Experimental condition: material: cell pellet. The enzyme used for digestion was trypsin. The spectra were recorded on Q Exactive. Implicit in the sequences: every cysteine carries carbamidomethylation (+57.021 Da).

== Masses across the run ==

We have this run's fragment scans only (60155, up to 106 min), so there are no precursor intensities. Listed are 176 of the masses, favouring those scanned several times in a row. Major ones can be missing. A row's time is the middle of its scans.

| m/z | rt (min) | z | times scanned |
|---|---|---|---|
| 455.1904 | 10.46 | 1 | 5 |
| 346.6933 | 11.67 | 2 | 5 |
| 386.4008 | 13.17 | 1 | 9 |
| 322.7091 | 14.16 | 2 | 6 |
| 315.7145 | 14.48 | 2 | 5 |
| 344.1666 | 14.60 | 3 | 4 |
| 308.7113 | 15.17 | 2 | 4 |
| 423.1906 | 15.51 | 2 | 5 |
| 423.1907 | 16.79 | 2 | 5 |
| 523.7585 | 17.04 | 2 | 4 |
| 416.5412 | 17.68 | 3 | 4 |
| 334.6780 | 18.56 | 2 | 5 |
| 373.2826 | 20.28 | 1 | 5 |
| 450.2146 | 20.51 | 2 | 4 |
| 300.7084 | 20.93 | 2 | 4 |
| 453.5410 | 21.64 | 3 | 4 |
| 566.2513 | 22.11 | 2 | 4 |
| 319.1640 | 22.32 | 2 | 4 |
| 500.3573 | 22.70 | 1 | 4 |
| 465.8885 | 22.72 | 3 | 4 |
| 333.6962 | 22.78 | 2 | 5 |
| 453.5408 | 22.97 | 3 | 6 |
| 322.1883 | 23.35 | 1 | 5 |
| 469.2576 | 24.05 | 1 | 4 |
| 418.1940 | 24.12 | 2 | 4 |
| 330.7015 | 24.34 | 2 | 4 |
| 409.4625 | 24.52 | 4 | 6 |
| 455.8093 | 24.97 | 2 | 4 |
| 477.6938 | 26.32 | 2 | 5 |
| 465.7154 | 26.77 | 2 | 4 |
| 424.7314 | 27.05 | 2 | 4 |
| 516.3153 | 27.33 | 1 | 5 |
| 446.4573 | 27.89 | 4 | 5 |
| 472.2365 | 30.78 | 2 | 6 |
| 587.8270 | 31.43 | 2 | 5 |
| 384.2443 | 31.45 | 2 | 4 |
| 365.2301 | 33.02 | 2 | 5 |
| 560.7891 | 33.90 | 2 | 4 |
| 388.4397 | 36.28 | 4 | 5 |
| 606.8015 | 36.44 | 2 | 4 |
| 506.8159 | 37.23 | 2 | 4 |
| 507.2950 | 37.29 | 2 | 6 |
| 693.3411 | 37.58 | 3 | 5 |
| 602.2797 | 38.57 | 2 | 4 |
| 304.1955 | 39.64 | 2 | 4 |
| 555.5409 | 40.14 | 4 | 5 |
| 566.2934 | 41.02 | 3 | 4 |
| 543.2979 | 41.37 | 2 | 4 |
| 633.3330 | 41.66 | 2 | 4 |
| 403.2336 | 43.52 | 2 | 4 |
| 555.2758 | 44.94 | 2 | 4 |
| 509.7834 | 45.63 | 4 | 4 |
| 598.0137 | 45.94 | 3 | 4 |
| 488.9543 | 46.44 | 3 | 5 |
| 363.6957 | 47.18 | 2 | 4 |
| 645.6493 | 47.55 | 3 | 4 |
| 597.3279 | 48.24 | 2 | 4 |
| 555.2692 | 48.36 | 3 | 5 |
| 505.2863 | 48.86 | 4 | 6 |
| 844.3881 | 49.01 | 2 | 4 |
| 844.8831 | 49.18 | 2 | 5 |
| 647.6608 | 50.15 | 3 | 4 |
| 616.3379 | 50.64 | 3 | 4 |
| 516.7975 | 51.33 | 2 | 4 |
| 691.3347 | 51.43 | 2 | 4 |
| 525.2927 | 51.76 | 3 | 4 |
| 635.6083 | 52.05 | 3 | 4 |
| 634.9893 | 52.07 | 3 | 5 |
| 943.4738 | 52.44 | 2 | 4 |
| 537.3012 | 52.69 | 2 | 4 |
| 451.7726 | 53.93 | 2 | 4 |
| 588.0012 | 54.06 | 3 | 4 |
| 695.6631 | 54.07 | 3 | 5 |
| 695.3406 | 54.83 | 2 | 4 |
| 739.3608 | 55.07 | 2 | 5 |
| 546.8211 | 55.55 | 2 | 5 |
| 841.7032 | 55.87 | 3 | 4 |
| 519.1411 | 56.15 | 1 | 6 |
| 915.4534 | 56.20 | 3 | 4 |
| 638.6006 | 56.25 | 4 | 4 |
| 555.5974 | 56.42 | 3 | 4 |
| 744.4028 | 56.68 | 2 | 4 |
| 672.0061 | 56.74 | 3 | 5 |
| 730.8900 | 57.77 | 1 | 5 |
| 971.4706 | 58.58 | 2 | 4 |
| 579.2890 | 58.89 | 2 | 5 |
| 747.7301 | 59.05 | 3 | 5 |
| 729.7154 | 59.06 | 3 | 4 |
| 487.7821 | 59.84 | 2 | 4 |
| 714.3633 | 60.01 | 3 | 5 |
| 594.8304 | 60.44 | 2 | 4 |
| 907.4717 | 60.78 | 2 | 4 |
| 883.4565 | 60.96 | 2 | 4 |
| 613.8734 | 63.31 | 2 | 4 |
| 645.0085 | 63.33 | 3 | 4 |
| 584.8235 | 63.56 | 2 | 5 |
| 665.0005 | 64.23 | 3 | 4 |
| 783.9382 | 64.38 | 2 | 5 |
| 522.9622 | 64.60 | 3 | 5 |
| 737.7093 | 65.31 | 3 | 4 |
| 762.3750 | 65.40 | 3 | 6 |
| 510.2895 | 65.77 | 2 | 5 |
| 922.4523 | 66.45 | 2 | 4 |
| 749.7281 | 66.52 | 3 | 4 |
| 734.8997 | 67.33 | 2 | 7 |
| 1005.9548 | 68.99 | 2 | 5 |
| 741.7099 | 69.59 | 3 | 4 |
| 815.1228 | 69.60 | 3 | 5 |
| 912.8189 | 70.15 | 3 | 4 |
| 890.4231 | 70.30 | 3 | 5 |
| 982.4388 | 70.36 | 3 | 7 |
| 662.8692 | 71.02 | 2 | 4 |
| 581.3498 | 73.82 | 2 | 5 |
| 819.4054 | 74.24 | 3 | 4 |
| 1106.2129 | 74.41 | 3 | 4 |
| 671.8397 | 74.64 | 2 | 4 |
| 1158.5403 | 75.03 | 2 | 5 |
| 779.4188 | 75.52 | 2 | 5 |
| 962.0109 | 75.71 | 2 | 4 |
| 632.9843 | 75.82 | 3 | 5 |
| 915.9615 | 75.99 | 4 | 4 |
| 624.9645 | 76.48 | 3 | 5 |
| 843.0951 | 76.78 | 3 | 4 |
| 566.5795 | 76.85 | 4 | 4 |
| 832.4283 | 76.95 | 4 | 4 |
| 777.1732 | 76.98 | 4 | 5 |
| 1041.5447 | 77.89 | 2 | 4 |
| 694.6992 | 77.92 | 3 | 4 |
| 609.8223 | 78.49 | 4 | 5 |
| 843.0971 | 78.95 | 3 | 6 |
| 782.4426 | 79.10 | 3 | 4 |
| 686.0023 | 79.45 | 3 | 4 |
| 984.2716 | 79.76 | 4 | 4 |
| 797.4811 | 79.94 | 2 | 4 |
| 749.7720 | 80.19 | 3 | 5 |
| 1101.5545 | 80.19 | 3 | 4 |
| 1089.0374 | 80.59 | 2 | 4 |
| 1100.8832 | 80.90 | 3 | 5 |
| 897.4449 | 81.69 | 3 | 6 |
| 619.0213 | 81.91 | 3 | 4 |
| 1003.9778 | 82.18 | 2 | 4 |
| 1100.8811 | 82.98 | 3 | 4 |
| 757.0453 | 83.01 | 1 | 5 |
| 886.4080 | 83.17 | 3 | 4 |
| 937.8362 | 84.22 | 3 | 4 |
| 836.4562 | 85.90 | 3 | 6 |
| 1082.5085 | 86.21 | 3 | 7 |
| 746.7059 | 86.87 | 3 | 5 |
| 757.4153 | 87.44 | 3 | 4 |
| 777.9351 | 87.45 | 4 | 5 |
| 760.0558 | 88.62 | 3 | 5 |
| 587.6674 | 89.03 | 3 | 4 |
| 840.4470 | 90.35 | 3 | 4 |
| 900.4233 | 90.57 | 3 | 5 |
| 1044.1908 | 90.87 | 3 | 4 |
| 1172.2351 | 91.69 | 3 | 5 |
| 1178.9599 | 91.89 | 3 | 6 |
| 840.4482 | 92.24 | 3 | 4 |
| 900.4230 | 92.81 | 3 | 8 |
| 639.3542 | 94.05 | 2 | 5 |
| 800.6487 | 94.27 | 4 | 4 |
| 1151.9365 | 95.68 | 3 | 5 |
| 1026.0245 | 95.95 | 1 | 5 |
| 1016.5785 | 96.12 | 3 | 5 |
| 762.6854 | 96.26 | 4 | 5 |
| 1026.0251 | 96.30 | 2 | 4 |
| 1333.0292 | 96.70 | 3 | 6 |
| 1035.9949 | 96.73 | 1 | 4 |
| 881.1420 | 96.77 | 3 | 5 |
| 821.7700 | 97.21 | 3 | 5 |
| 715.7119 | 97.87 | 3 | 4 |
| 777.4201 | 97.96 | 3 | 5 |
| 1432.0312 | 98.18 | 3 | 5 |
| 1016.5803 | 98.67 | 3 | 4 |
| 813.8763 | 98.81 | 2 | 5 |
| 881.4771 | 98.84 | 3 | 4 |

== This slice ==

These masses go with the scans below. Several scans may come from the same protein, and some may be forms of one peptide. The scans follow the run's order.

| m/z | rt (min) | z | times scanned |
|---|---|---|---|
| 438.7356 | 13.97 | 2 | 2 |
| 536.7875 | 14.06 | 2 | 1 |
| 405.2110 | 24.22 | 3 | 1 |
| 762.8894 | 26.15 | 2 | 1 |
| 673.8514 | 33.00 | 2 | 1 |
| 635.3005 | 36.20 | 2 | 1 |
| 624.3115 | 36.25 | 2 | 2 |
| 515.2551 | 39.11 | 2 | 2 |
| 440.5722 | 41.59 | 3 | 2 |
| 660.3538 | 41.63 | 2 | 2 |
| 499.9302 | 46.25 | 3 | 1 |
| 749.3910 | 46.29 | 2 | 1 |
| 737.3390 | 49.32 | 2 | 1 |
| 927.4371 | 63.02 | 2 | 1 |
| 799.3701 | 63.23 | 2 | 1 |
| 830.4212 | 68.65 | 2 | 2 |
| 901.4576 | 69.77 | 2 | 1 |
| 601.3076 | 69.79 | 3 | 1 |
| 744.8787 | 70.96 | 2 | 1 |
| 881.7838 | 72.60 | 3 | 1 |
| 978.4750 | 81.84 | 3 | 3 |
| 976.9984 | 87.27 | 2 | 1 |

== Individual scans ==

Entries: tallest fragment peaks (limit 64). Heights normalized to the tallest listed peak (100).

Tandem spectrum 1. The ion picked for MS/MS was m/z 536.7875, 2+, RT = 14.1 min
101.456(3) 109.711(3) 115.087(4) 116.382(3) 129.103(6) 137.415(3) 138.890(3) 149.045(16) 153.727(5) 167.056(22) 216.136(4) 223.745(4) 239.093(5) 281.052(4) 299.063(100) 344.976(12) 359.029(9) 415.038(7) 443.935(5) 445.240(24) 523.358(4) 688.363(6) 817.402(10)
Ranking:
* AALEKDPNSK | 90%
Matched peaks:
a2	115.087
y1-H2O	129.103
y2-H2O	216.136
y4	445.240
y6	688.363
y7	817.402

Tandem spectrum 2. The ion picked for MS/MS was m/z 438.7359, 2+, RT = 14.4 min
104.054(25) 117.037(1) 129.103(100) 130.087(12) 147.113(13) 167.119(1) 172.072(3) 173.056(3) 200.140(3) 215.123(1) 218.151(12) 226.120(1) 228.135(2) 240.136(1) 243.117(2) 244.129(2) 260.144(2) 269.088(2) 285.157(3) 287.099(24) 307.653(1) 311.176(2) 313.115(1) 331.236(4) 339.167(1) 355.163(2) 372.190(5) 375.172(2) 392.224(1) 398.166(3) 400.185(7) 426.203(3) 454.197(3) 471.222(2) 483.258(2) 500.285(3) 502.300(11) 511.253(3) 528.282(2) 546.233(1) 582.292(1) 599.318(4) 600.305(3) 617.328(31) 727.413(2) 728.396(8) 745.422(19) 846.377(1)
Ranking:
* MKDGNLAK | 99%
Matched peaks:
M immonium	104.054
y1-H2O	129.103
y1-NH3	130.087
y1	147.113
int(GN)	172.072
int(DG)	173.056
y2-H2O	200.140
y2	218.151
int(NL)	228.135
b2-NH3	243.117
int(KD)	244.129
b2	260.144
int(GNL)	285.157
int(DGN)	287.099
y3	331.236
b3	375.172
int(DGNL)	400.185
y5	502.300
b5	546.233
y6-H2O	599.318
y6-NH3	600.305
y6	617.328
y7-H2O	727.413
y7-NH3	728.396
y7	745.422

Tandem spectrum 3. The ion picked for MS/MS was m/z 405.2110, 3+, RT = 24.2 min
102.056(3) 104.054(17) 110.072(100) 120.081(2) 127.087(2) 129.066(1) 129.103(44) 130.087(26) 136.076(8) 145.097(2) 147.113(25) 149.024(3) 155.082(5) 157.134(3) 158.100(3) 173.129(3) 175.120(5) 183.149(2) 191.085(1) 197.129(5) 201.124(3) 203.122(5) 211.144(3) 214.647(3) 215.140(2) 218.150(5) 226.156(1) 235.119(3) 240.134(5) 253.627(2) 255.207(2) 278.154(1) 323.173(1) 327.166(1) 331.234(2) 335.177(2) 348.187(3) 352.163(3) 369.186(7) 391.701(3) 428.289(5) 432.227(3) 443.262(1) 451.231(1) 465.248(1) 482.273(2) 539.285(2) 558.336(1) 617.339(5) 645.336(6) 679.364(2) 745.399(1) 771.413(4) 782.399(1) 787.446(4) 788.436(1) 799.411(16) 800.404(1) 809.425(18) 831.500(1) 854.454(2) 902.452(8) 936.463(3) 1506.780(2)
Ranking:
* HPDRIYPGMK | 99%
Matched peaks:
M immonium	104.054
H immonium	110.072
int(PG-CO)	127.087
y1-H2O	129.103
y1-NH3	130.087
Y immonium	136.076
y1	147.113
int(PG)	155.082
b2	235.119
b4²⁺	253.627
y2	278.154
y3	335.177
int(PDR)	369.186
b6²⁺	391.701
y4	432.227
int(PDRI)	482.273
int(PDRIY)	645.336
b6	782.399
b8	936.463

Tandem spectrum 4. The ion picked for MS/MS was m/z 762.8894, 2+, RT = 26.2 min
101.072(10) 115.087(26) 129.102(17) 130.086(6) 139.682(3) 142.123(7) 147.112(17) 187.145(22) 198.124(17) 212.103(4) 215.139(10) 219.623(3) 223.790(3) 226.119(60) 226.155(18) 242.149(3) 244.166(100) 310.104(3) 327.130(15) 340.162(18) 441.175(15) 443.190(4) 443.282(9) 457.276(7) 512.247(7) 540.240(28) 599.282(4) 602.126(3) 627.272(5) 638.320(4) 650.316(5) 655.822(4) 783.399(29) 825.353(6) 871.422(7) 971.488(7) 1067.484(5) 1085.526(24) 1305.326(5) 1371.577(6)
Ranking:
* ITPQNTSPNDNVPK | 99%
Matched peaks:
Q immonium	101.072
y1-H2O	129.102
y1-NH3	130.086
y1	147.112
a2	187.145
int(PQ-CO)	198.124
int(PN)	212.103
b2	215.139
int(PQ)	226.119
y2-H2O	226.155
y2	244.166
int(PND)	327.130
int(PQN)	340.162
int(PNDN)	441.175
int(NDNV)	443.190
y4	457.276
int(PNDNV)	540.240
b6-NH3	638.320
y12²⁺	655.822
y7	783.399
y9	971.488
y10	1085.526

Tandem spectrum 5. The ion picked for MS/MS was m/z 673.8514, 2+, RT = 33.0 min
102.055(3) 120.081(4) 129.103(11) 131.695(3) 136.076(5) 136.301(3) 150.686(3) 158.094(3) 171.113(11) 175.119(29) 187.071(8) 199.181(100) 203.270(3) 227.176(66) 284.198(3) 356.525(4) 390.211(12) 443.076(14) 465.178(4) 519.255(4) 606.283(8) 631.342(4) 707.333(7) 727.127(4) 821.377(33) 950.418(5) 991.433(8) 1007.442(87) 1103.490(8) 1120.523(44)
Ranking:
* ILIGENTSETNR | 99%
Matched peaks:
E immonium	102.055
y1-NH3	158.094
int(IG)	171.113
y1	175.119
int(GE)	187.071
a2	199.181
b2	227.176
int(LIG)	284.198
y3	390.211
y4	519.255
y5	606.283
y6	707.333
y7	821.377
y8	950.418
y9	1007.442
y10-NH3	1103.490
y10	1120.523

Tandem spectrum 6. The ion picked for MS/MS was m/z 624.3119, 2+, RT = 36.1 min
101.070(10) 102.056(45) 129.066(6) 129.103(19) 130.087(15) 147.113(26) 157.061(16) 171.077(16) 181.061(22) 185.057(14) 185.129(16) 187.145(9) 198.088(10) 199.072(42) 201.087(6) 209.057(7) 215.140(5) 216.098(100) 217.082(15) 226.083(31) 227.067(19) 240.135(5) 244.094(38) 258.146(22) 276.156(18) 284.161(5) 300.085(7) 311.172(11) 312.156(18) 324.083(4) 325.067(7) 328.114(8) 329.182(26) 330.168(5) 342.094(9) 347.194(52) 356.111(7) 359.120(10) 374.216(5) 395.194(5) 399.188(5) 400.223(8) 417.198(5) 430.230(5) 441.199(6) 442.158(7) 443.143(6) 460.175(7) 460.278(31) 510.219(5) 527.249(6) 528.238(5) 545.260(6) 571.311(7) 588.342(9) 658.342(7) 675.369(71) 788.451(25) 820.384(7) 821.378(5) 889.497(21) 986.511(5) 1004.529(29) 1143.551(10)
Ranking:
* NEDTLSQIAEK | 99%
Matched peaks:
Q immonium	101.070
E immonium	102.056
y1-H2O	129.103
y1-NH3	130.087
y1	147.113
int(IA)	185.129
int(TL-CO)	187.145
int(DT-H2O)	199.072
int(AE)	201.087
int(TL)	215.140
a2	216.098
int(DT)	217.082
b2-H2O	226.083
b2-NH3	227.067
b2	244.094
y2-H2O	258.146
y2	276.156
y3-H2O	329.182
y3-NH3	330.168
b3-NH3	342.094
y3	347.194
b3	359.120
int(SQIA)	400.223
int(DTLS)	417.198
int(TLSQ)	430.230
b4-H2O	442.158
b4-NH3	443.143
y4	460.278
y5-NH3	571.311
y5	588.342
y6-NH3	658.342
y6	675.369
y7	788.451
y8	889.497
y9-H2O	986.511
y9	1004.529

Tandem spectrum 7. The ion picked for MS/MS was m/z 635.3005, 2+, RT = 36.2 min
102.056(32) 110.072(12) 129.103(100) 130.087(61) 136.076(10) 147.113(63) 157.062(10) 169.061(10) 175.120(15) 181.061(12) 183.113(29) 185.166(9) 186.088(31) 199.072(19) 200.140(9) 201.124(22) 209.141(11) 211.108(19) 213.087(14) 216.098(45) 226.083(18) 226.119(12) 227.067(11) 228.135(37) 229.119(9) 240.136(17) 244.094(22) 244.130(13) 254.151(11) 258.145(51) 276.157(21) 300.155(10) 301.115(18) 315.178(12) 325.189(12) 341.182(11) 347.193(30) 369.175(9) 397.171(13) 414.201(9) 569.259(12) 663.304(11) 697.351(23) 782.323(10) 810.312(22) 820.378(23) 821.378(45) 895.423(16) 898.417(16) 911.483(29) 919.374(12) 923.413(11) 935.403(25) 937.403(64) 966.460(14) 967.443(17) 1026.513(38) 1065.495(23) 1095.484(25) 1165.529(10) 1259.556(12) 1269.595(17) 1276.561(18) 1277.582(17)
Ranking: unknown

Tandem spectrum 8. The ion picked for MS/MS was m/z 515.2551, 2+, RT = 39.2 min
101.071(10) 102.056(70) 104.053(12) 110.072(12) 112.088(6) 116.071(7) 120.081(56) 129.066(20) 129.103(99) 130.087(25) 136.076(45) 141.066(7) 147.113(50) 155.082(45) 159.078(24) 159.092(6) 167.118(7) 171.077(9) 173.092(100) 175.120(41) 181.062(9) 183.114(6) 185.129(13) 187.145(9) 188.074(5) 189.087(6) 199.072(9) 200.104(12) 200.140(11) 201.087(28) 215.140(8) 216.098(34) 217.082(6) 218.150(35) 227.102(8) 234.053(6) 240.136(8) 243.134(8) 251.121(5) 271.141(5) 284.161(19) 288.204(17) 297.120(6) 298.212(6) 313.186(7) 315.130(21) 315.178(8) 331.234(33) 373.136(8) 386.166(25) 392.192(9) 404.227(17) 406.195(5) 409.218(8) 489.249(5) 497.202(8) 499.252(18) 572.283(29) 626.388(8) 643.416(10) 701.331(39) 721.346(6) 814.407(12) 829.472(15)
Ranking:
* TNIEYFSR | 99%
Matched peaks:
E immonium	102.056
R-NH3 immonium	112.088
F immonium	120.081
Y immonium	136.076
y1	175.120
b2-NH3	199.072
b2	216.098
y3-NH3	392.192
int(IEY)	406.195
y3	409.218
y4	572.283
y5	701.331
y6	814.407

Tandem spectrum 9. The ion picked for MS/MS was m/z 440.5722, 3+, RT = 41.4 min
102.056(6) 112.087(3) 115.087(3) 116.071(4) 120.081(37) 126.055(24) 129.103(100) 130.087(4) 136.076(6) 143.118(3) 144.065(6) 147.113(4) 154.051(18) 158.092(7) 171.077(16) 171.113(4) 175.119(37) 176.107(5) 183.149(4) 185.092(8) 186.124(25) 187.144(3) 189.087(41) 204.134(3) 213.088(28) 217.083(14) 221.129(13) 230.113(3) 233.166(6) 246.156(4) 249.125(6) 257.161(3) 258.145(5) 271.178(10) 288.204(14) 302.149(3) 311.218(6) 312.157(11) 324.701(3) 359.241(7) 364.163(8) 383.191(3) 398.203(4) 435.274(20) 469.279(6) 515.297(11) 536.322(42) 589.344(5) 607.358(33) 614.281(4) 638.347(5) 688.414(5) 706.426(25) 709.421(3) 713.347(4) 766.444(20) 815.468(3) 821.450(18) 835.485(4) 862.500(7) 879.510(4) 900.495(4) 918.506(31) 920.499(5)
Ranking:
* SEGKPDVATFLR | 99%
Matched peaks:
E immonium	102.056
R-NH3 immonium	112.087
F immonium	120.081
int(VA-CO)	143.118
y1-NH3	158.092
int(VA)	171.113
y1	175.119
int(PD-CO)	185.092
int(GK)	186.124
a2	189.087
int(PD)	213.088
b2	217.083
int(TF-CO)	221.129
int(TF)	249.125
y2-NH3	271.178
y2	288.204
int(PDV)	312.157
int(PDVA)	383.191
int(GKPD)	398.203
y3	435.274
y9-NH3²⁺	515.297
y4	536.322
y5-H2O	589.344
y5	607.358
b6	614.281
y6-H2O	688.414
y6	706.426
b7	713.347
y7	821.450
y8-H2O	900.495
y8	918.506

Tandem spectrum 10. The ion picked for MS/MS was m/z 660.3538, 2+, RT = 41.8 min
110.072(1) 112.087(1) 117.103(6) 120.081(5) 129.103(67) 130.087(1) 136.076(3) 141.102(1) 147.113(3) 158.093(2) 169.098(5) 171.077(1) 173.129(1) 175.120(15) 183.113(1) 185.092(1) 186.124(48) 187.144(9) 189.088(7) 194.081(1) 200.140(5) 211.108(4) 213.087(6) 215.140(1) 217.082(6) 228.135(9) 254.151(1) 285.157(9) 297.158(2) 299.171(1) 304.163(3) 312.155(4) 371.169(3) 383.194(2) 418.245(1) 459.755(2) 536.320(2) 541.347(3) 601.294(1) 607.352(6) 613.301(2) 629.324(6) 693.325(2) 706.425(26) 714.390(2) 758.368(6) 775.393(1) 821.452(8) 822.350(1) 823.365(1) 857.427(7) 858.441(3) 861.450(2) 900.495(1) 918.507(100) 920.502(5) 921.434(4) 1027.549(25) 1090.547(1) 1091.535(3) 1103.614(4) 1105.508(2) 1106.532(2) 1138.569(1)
Same neutral mass as scan 9, at another charge and at about the same time. The peaks in common include that scan's b2, y1, y4, y5, y6, y7 and y8.
Ranking:
* SEGKPDVATFLR | 99%
Matched peaks:
R-NH3 immonium	112.087
F immonium	120.081
y1-NH3	158.093
y1	175.120
a2	189.088
b2	217.082
int(PDV)	312.155
int(PDVA)	383.194
y3-NH3	418.245
y8²⁺	459.755
y4	536.320
y5	607.352
y6	706.425
y7	821.452
y8-H2O	900.495
y8	918.507
y10	1103.614
Another precursor seems to contribute: VQGLVEIM(+15.99)EER/2 at m/z 659.84, with b2 228.135, b3 285.157, y2 304.163, y5 693.325, y7 921.434, y9 1091.535

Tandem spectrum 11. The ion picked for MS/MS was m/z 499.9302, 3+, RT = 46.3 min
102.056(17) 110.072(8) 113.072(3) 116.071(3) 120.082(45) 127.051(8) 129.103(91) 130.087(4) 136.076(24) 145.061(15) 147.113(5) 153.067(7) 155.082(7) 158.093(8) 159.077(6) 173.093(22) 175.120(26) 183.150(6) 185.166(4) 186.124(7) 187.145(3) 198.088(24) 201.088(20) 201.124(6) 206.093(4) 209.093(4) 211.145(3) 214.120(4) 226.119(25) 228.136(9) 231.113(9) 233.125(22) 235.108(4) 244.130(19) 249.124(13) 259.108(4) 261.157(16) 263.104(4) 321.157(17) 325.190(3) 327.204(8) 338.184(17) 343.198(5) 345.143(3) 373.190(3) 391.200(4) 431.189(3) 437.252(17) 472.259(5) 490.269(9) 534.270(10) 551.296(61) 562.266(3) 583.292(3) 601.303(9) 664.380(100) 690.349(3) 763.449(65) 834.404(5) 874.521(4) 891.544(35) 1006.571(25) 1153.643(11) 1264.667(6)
Ranking:
* GSAEFDKVINVYR | 99%
Matched peaks:
E immonium	102.056
F immonium	120.082
b2-H2O	127.051
Y immonium	136.076
b2	145.061
y1-NH3	158.093
int(SA)	159.077
int(AE-CO)	173.093
y1	175.120
int(NV-CO)	186.124
b3-H2O	198.088
int(AE)	201.088
int(NV)	214.120
int(IN)	228.136
int(FD-CO)	235.108
int(DK)	244.130
int(FD)	263.104
y2-NH3	321.157
int(VIN)	327.204
y2	338.184
int(DKV)	343.198
b4	345.143
int(FDK)	391.200
y3	437.252
int(FDKV)	490.269
y4-NH3	534.270
y4	551.296
y5	664.380
y6	763.449
b8	834.404
y7-NH3	874.521
y7	891.544
y8	1006.571
y9	1153.643
y10-H2O	1264.667

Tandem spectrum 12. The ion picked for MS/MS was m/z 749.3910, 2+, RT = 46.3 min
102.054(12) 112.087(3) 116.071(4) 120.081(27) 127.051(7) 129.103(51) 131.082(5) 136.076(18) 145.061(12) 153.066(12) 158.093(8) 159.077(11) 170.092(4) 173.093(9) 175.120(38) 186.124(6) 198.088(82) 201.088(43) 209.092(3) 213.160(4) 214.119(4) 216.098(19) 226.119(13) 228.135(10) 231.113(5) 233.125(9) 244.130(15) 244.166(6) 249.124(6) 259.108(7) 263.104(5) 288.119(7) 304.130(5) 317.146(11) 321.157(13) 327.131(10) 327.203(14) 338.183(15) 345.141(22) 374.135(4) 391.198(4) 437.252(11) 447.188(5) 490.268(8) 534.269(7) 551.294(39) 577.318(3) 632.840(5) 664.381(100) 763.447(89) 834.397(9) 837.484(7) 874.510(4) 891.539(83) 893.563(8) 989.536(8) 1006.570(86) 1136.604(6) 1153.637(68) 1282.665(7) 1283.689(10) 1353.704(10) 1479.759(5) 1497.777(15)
Same neutral mass as scan 11, in a different charge state and at about the same time. Recurring here: scan 11's y2, y3, y4, y5, y6, y7, y8 and y9.
Ranking:
* GSAEFDKVINVYR | 99%
Matched peaks:
E immonium	102.054
R-NH3 immonium	112.087
F immonium	120.081
b2-H2O	127.051
int(SA-CO)	131.082
Y immonium	136.076
b2	145.061
y1-NH3	158.093
int(SA)	159.077
int(AE-CO)	173.093
y1	175.120
int(NV-CO)	186.124
b3-H2O	198.088
int(AE)	201.088
int(VI)	213.160
int(NV)	214.119
b3	216.098
int(IN)	228.135
int(DK)	244.130
int(FD)	263.104
int(SAE)	288.119
a4	317.146
y2-NH3	321.157
b4-H2O	327.131
int(VIN)	327.203
y2	338.183
b4	345.141
int(FDK)	391.198
y3	437.252
int(FDKV)	490.268
y4-NH3	534.269
y4	551.294
y9²⁺	577.318
y10-H2O²⁺	632.840
y5	664.381
y6	763.447
b8	834.397
y7-NH3	874.510
y7	891.539
y8-NH3	989.536
y8	1006.570
y9-NH3	1136.604
y9	1153.637
y11	1353.704
precursor	1497.777

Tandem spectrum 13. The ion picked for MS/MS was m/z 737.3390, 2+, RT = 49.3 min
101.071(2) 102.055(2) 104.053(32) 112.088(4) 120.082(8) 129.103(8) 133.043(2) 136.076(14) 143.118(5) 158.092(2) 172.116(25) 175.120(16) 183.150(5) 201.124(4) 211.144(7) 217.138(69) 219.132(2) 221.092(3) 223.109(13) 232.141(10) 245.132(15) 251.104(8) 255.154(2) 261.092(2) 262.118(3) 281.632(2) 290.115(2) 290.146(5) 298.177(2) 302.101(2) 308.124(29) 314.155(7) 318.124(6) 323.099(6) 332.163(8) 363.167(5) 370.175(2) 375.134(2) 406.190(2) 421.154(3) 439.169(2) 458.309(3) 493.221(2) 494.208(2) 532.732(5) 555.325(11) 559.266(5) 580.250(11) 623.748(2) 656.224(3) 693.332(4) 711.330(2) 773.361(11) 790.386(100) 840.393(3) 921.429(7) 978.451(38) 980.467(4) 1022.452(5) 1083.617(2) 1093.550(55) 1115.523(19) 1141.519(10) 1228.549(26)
Ranking:
* MISYGMPLSSACR isolated at M+1 | 99%
Matched peaks:
M immonium	104.053
R-NH3 immonium	112.088
C(cam) immonium	133.043
Y immonium	136.076
y1-NH3	158.092
y1	175.120
int(PL-CO)	183.150
int(IS)	201.124
int(PL)	211.144
a2	217.138
int(YG)	221.092
int(SY-CO)	223.109
b2	245.132
int(SY)	251.104
int(SYG-H2O)	290.115
int(PLS)	298.177
int(SYG)	308.124
b3-H2O	314.155
y2-NH3	318.124
b3	332.163
y3	406.190
int(SYGM)	439.169
y4	493.221
y5	580.250
y6	693.332
y7-NH3	773.361
y7	790.386
y8	921.429
y9	978.451
b9	980.467
y10	1141.519
y11	1228.549

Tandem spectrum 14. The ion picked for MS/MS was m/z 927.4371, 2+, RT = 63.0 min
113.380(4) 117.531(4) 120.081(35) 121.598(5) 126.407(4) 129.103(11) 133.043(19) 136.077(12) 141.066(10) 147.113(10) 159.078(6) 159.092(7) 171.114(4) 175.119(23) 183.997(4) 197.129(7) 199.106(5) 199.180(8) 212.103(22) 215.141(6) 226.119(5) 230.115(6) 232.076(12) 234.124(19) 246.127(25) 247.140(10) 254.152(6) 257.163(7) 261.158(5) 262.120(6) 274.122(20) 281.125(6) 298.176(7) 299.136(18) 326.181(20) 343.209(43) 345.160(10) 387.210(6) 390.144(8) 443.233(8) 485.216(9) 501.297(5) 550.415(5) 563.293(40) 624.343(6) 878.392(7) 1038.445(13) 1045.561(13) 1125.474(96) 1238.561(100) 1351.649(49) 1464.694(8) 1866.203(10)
Ranking:
* GTACIILSCWEGYPAR | 99%
Matched peaks:
C(cam) immonium	133.043
Y immonium	136.077
b2-H2O	141.066
b2	159.078
W immonium	159.092
y1	175.119
b3-H2O	212.103
b3	230.115
int(AC)	232.076
int(CI-CO)	246.127
int(CI)	274.122
y3-NH3	326.181
y3	343.209
int(ACI)	345.160
b4	390.144
b5-H2O	485.216
y5	563.293
y8	1038.445
y9	1125.474
y10	1238.561
y11	1351.649

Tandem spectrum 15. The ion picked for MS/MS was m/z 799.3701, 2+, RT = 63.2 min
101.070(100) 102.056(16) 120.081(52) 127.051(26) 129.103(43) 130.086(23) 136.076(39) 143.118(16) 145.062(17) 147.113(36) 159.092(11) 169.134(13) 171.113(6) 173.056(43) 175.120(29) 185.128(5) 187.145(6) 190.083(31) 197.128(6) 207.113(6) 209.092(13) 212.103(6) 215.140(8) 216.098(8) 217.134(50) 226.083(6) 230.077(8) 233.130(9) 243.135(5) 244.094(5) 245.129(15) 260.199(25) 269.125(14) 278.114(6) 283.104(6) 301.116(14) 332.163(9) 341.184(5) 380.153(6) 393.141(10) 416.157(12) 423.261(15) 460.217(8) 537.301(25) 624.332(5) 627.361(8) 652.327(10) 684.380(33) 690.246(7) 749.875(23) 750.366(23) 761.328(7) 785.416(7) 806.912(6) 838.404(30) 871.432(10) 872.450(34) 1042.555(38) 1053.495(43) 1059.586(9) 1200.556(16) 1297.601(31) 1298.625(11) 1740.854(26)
Ranking:
* GDQPFSQWDNYLK | 99%
Matched peaks:
Q immonium	101.070
F immonium	120.081
y1-H2O	129.103
y1-NH3	130.086
Y immonium	136.076
a2	145.062
y1	147.113
W immonium	159.092
b2	173.056
y2	260.199
b3-H2O	283.104
b3	301.116
b4-H2O	380.153
int(DNY)	393.141
int(WDN)	416.157
y3	423.261
int(QPFS)	460.217
y4	537.301
y5	652.327
int(PFSQWD)	761.328
y6	838.404
y8	1053.495
y9	1200.556
y10	1297.601

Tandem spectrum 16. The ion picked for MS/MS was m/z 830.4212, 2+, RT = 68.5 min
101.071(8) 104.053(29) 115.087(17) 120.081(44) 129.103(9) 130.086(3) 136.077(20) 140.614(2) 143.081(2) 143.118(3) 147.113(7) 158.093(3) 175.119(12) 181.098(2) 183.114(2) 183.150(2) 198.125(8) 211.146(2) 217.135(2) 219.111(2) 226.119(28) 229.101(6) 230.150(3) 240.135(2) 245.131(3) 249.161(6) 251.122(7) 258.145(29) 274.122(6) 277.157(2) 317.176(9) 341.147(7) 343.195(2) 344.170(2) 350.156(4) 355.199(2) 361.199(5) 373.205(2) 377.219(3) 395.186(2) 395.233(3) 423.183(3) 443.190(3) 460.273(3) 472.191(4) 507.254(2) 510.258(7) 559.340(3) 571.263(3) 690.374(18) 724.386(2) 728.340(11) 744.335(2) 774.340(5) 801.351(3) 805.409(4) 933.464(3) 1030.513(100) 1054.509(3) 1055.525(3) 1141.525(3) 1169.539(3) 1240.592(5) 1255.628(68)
Ranking:
* SGIFPQPQDMVVWR | 99%
Matched peaks:
Q immonium	101.071
M immonium	104.053
F immonium	120.081
y1-NH3	158.093
y1	175.119
int(PQ-CO)	198.125
int(FP-CO)	217.135
int(PQ)	226.119
a3	230.150
b3-H2O	240.135
int(FP)	245.131
b3	258.145
int(PQD)	341.147
y2-NH3	344.170
y2	361.199
y3	460.273
int(PQDM)	472.191
y8-NH3²⁺	507.254
y4	559.340
y5	690.374
y6	805.409
y7	933.464
y8	1030.513
y10	1255.628

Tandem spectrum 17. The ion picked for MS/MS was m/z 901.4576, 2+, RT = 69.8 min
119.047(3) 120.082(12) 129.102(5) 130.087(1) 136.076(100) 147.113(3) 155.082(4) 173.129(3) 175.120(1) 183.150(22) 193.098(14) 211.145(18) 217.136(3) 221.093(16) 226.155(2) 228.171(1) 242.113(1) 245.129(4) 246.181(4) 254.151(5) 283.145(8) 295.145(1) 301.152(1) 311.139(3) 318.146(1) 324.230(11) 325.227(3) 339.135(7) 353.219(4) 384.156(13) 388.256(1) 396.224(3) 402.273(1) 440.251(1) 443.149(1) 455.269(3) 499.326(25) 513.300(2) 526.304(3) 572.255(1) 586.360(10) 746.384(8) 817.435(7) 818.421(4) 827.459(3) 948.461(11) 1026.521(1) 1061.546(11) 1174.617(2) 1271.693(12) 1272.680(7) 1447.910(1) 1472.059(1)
Ranking:
* GYYFPIIMACSPGVVK | 99%
Matched peaks:
F immonium	120.082
y1-H2O	129.102
y1-NH3	130.087
Y immonium	136.076
y1	147.113
int(PG)	155.082
int(PI-CO)	183.150
a2	193.098
int(PI)	211.145
int(FP-CO)	217.136
b2	221.093
y2-H2O	228.171
int(SPG)	242.113
int(FP)	245.129
y2	246.181
int(PGV)	254.151
int(YF-CO)	283.145
int(YF)	311.139
int(PII)	324.230
int(PGVV)	353.219
b3	384.156
y4	402.273
int(PIIM)	455.269
y5	499.326
int(PIIMA)	526.304
y6	586.360
y7	746.384
y8	817.435
y9	948.461
y10	1061.546
y11	1174.617
y12	1271.693

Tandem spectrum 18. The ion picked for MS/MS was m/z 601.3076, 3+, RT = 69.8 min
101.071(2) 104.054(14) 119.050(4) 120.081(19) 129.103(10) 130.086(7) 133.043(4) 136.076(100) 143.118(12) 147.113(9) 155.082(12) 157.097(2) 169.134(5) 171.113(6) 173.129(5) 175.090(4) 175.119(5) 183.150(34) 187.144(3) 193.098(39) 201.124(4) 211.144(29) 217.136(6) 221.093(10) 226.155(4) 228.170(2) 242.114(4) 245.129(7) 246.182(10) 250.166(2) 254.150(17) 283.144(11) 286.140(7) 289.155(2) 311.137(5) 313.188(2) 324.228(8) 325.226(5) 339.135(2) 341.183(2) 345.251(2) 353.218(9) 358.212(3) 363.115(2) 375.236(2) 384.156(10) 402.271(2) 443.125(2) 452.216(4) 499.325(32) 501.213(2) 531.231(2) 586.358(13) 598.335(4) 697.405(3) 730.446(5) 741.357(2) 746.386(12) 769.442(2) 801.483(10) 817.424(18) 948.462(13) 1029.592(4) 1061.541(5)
The same neutral mass as scan 17, in a different charge state and at about the same time. Shared peaks include that scan's y2, y4, y5, y6, y7, y8, y9 and y10.
Ranking:
* GYYFPIIMACSPGVVK | 99%
Matched peaks:
M immonium	104.054
F immonium	120.081
y1-H2O	129.103
y1-NH3	130.086
C(cam) immonium	133.043
Y immonium	136.076
y1	147.113
int(PG)	155.082
int(GV)	157.097
y3²⁺	173.129
int(PI-CO)	183.150
a2	193.098
int(PI)	211.144
int(FP-CO)	217.136
b2	221.093
y2-H2O	228.170
int(SPG)	242.114
int(FP)	245.129
y2	246.182
y5²⁺	250.166
int(PGV)	254.150
int(YF-CO)	283.144
int(YF)	311.137
int(PII)	324.228
int(SPGV)	341.183
y3	345.251
int(PGVV)	353.218
int(FPI)	358.212
int(MAC)	363.115
b3	384.156
y4	402.271
y5	499.325
y6	586.358
b6	741.357
y7	746.386
y8	817.424
y9	948.462
y10	1061.541
Another precursor seems to contribute: AVDLAELISIR/2 at m/z 600.36, with b2 171.113, y1 175.119, b3 286.140, y3 375.236, y6 730.446, y7 801.483, y9 1029.592

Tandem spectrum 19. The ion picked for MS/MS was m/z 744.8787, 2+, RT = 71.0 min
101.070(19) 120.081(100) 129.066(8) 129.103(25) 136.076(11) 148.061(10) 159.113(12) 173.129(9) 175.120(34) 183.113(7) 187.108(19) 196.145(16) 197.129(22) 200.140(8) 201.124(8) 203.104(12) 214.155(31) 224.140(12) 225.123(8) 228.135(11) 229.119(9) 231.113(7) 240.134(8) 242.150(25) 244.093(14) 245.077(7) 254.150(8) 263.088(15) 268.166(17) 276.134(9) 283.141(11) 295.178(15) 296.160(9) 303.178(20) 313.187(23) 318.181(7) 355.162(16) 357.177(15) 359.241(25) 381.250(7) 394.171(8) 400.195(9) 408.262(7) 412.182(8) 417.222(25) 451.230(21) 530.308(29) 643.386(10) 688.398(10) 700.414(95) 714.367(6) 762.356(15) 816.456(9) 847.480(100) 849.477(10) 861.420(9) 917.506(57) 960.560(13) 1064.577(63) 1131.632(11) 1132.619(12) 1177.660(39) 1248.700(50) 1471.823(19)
Ranking:
* ASINEIVKELEDE | 90%
Matched peaks:
y1	148.061
y2-H2O	245.077
b3-H2O	254.150
y2	263.088
y6	762.356
y7	861.420
Another precursor seems to contribute: VSVEGPQEFQGNIFGLINQR/3 at m/z 744.72, with y1 175.120, b2 187.108, y2 303.178, y3 417.222, y4 530.308, y5 643.386, y6 700.414, y7 847.480, y8 960.560, y10 1131.632

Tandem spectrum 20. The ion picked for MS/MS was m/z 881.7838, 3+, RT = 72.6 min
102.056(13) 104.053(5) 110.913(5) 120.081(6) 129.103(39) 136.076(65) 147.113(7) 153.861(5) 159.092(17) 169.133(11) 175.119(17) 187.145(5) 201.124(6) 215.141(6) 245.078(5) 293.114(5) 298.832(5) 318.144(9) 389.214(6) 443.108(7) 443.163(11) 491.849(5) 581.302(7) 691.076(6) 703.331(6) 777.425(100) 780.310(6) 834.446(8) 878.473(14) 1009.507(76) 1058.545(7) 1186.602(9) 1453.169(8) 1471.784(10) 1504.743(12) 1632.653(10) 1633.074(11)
Ranking:
* IKLSEDELEEYATIMTPVSTFAR | 90%
Matched peaks:
E immonium	102.056
M immonium	104.053
F immonium	120.081
Y immonium	136.076
b3-H2O²⁺	169.133
y1	175.119
int(TI-CO)	187.145
int(LS)	201.124
int(TI)	215.141
int(ED)	245.078
int(EY)	293.114
y7²⁺	389.214
y5	581.302
y7	777.425
y8	878.473
y9	1009.507

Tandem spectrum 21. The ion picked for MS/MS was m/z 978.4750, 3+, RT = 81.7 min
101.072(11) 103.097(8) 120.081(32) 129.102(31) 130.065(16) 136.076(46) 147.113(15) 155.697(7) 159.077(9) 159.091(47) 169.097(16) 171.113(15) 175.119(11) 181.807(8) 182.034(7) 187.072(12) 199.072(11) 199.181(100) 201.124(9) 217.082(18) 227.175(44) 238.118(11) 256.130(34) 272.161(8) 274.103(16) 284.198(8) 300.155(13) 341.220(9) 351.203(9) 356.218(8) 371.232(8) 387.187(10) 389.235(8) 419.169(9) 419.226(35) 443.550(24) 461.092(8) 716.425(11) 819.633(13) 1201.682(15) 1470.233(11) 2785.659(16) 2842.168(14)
Ranking: none found

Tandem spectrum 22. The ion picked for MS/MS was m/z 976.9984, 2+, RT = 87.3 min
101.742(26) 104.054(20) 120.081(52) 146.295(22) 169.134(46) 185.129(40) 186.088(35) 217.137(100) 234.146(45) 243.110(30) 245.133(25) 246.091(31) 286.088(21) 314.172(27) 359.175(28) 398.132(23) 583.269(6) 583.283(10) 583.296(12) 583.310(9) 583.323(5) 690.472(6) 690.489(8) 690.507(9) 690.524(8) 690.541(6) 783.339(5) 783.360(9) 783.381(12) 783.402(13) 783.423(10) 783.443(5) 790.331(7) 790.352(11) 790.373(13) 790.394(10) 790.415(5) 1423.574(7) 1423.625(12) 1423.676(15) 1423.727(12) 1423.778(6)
Ranking:
* IMNAGGDIADVLSIFAMSK | 70%
Matched peaks:
M immonium	104.054
F immonium	120.081
int(AGG)	186.088
a2	217.137
y2	234.146
int(NAG)	243.110
b2	245.133
b3	359.175
y5	583.296
y7	783.402

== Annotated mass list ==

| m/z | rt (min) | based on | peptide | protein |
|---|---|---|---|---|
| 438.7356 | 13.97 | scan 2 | MKDGNLAK | LysM domain protein (A0A0B7H2T3) |
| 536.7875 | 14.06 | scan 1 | AALEKDPNSK | Extracellular solute-binding protein (A0AAE6ITN7) |
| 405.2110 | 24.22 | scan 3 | HPDRIYPGMK | LysM domain protein (A0A0B7H2T3) |
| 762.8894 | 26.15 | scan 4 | ITPQNTSPNDNVPK | Extracellular solute-binding protein (A0AAE6ITN7) |
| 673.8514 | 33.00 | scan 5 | ILIGENTSETNR | Extracellular solute-binding protein (A0AAE6ITN7) |
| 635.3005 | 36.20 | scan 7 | unassigned | - |
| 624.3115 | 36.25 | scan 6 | NEDTLSQIAEK | LysM domain protein (A0A0B7H2T3) |
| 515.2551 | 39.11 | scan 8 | TNIEYFSR | site-specific DNA-methyltransferase (adenine-specific) (A0AAE6M844) |
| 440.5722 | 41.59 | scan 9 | SEGKPDVATFLR | LysM domain protein (A0A0B7H2T3) |
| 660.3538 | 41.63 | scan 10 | SEGKPDVATFLR | LysM domain protein (A0A0B7H2T3) |
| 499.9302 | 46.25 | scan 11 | GSAEFDKVINVYR | LysM domain protein (A0A0B7H2T3) |
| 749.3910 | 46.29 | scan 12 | GSAEFDKVINVYR | LysM domain protein (A0A0B7H2T3) |
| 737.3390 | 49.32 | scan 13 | MISYGMPLSSACR isolated at M+1 | Extracellular solute-binding protein (A0AAE6ITN7) |
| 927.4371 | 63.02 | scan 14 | GTACIILSCWEGYPAR | Extracellular solute-binding protein (A0AAE6ITN7) |
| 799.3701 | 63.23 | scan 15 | GDQPFSQWDNYLK | Extracellular solute-binding protein (A0AAE6ITN7) |
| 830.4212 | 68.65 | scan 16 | SGIFPQPQDMVVWR | Extracellular solute-binding protein (A0AAE6ITN7) |
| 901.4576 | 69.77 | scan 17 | GYYFPIIMACSPGVVK | LysM domain protein (A0A0B7H2T3) |
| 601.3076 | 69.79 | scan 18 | GYYFPIIMACSPGVVK | LysM domain protein (A0A0B7H2T3) |
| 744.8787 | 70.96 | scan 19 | ASINEIVKELEDE | site-specific DNA-methyltransferase (adenine-specific) (A0AAE6M844) |
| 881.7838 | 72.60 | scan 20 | IKLSEDELEEYATIMTPVSTFAR | Extracellular solute-binding protein (A0AAE6ITN7) |
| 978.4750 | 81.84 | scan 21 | unassigned | - |
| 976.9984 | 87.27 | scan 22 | IMNAGGDIADVLSIFAMSK (uncertain) | Extracellular solute-binding protein (A0AAE6ITN7), if the peptide is right |

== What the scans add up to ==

- Scans 1, 4, 5, 13, 14, 15, 16 and 20: 8 peptides of Extracellular solute-binding protein (FUT82_08740, A0AAE6ITN7, Treponema phagedenis). These scans cover residues 158-167, 310-325, 415-426, 428-454, 482-518 and 527-539 of its 558 residues. Scan 22 may belong here too.
- Scans 2, 3, 6, 9, 10, 11, 12, 17 and 18: 6 peptides of LysM domain protein (FUT82_15720, A0A0B7H2T3, Treponema phagedenis). These scans cover residues 75-85, 93-118, 137-161 and 167-174 of its 177 residues.
- Scans 8 and 19: 2 peptides of site-specific DNA-methyltransferase (adenine-specific) (FUT82_15335, A0AAE6M844, Treponema phagedenis). These scans cover residues 457-464 and 514-526 of its 526 residues.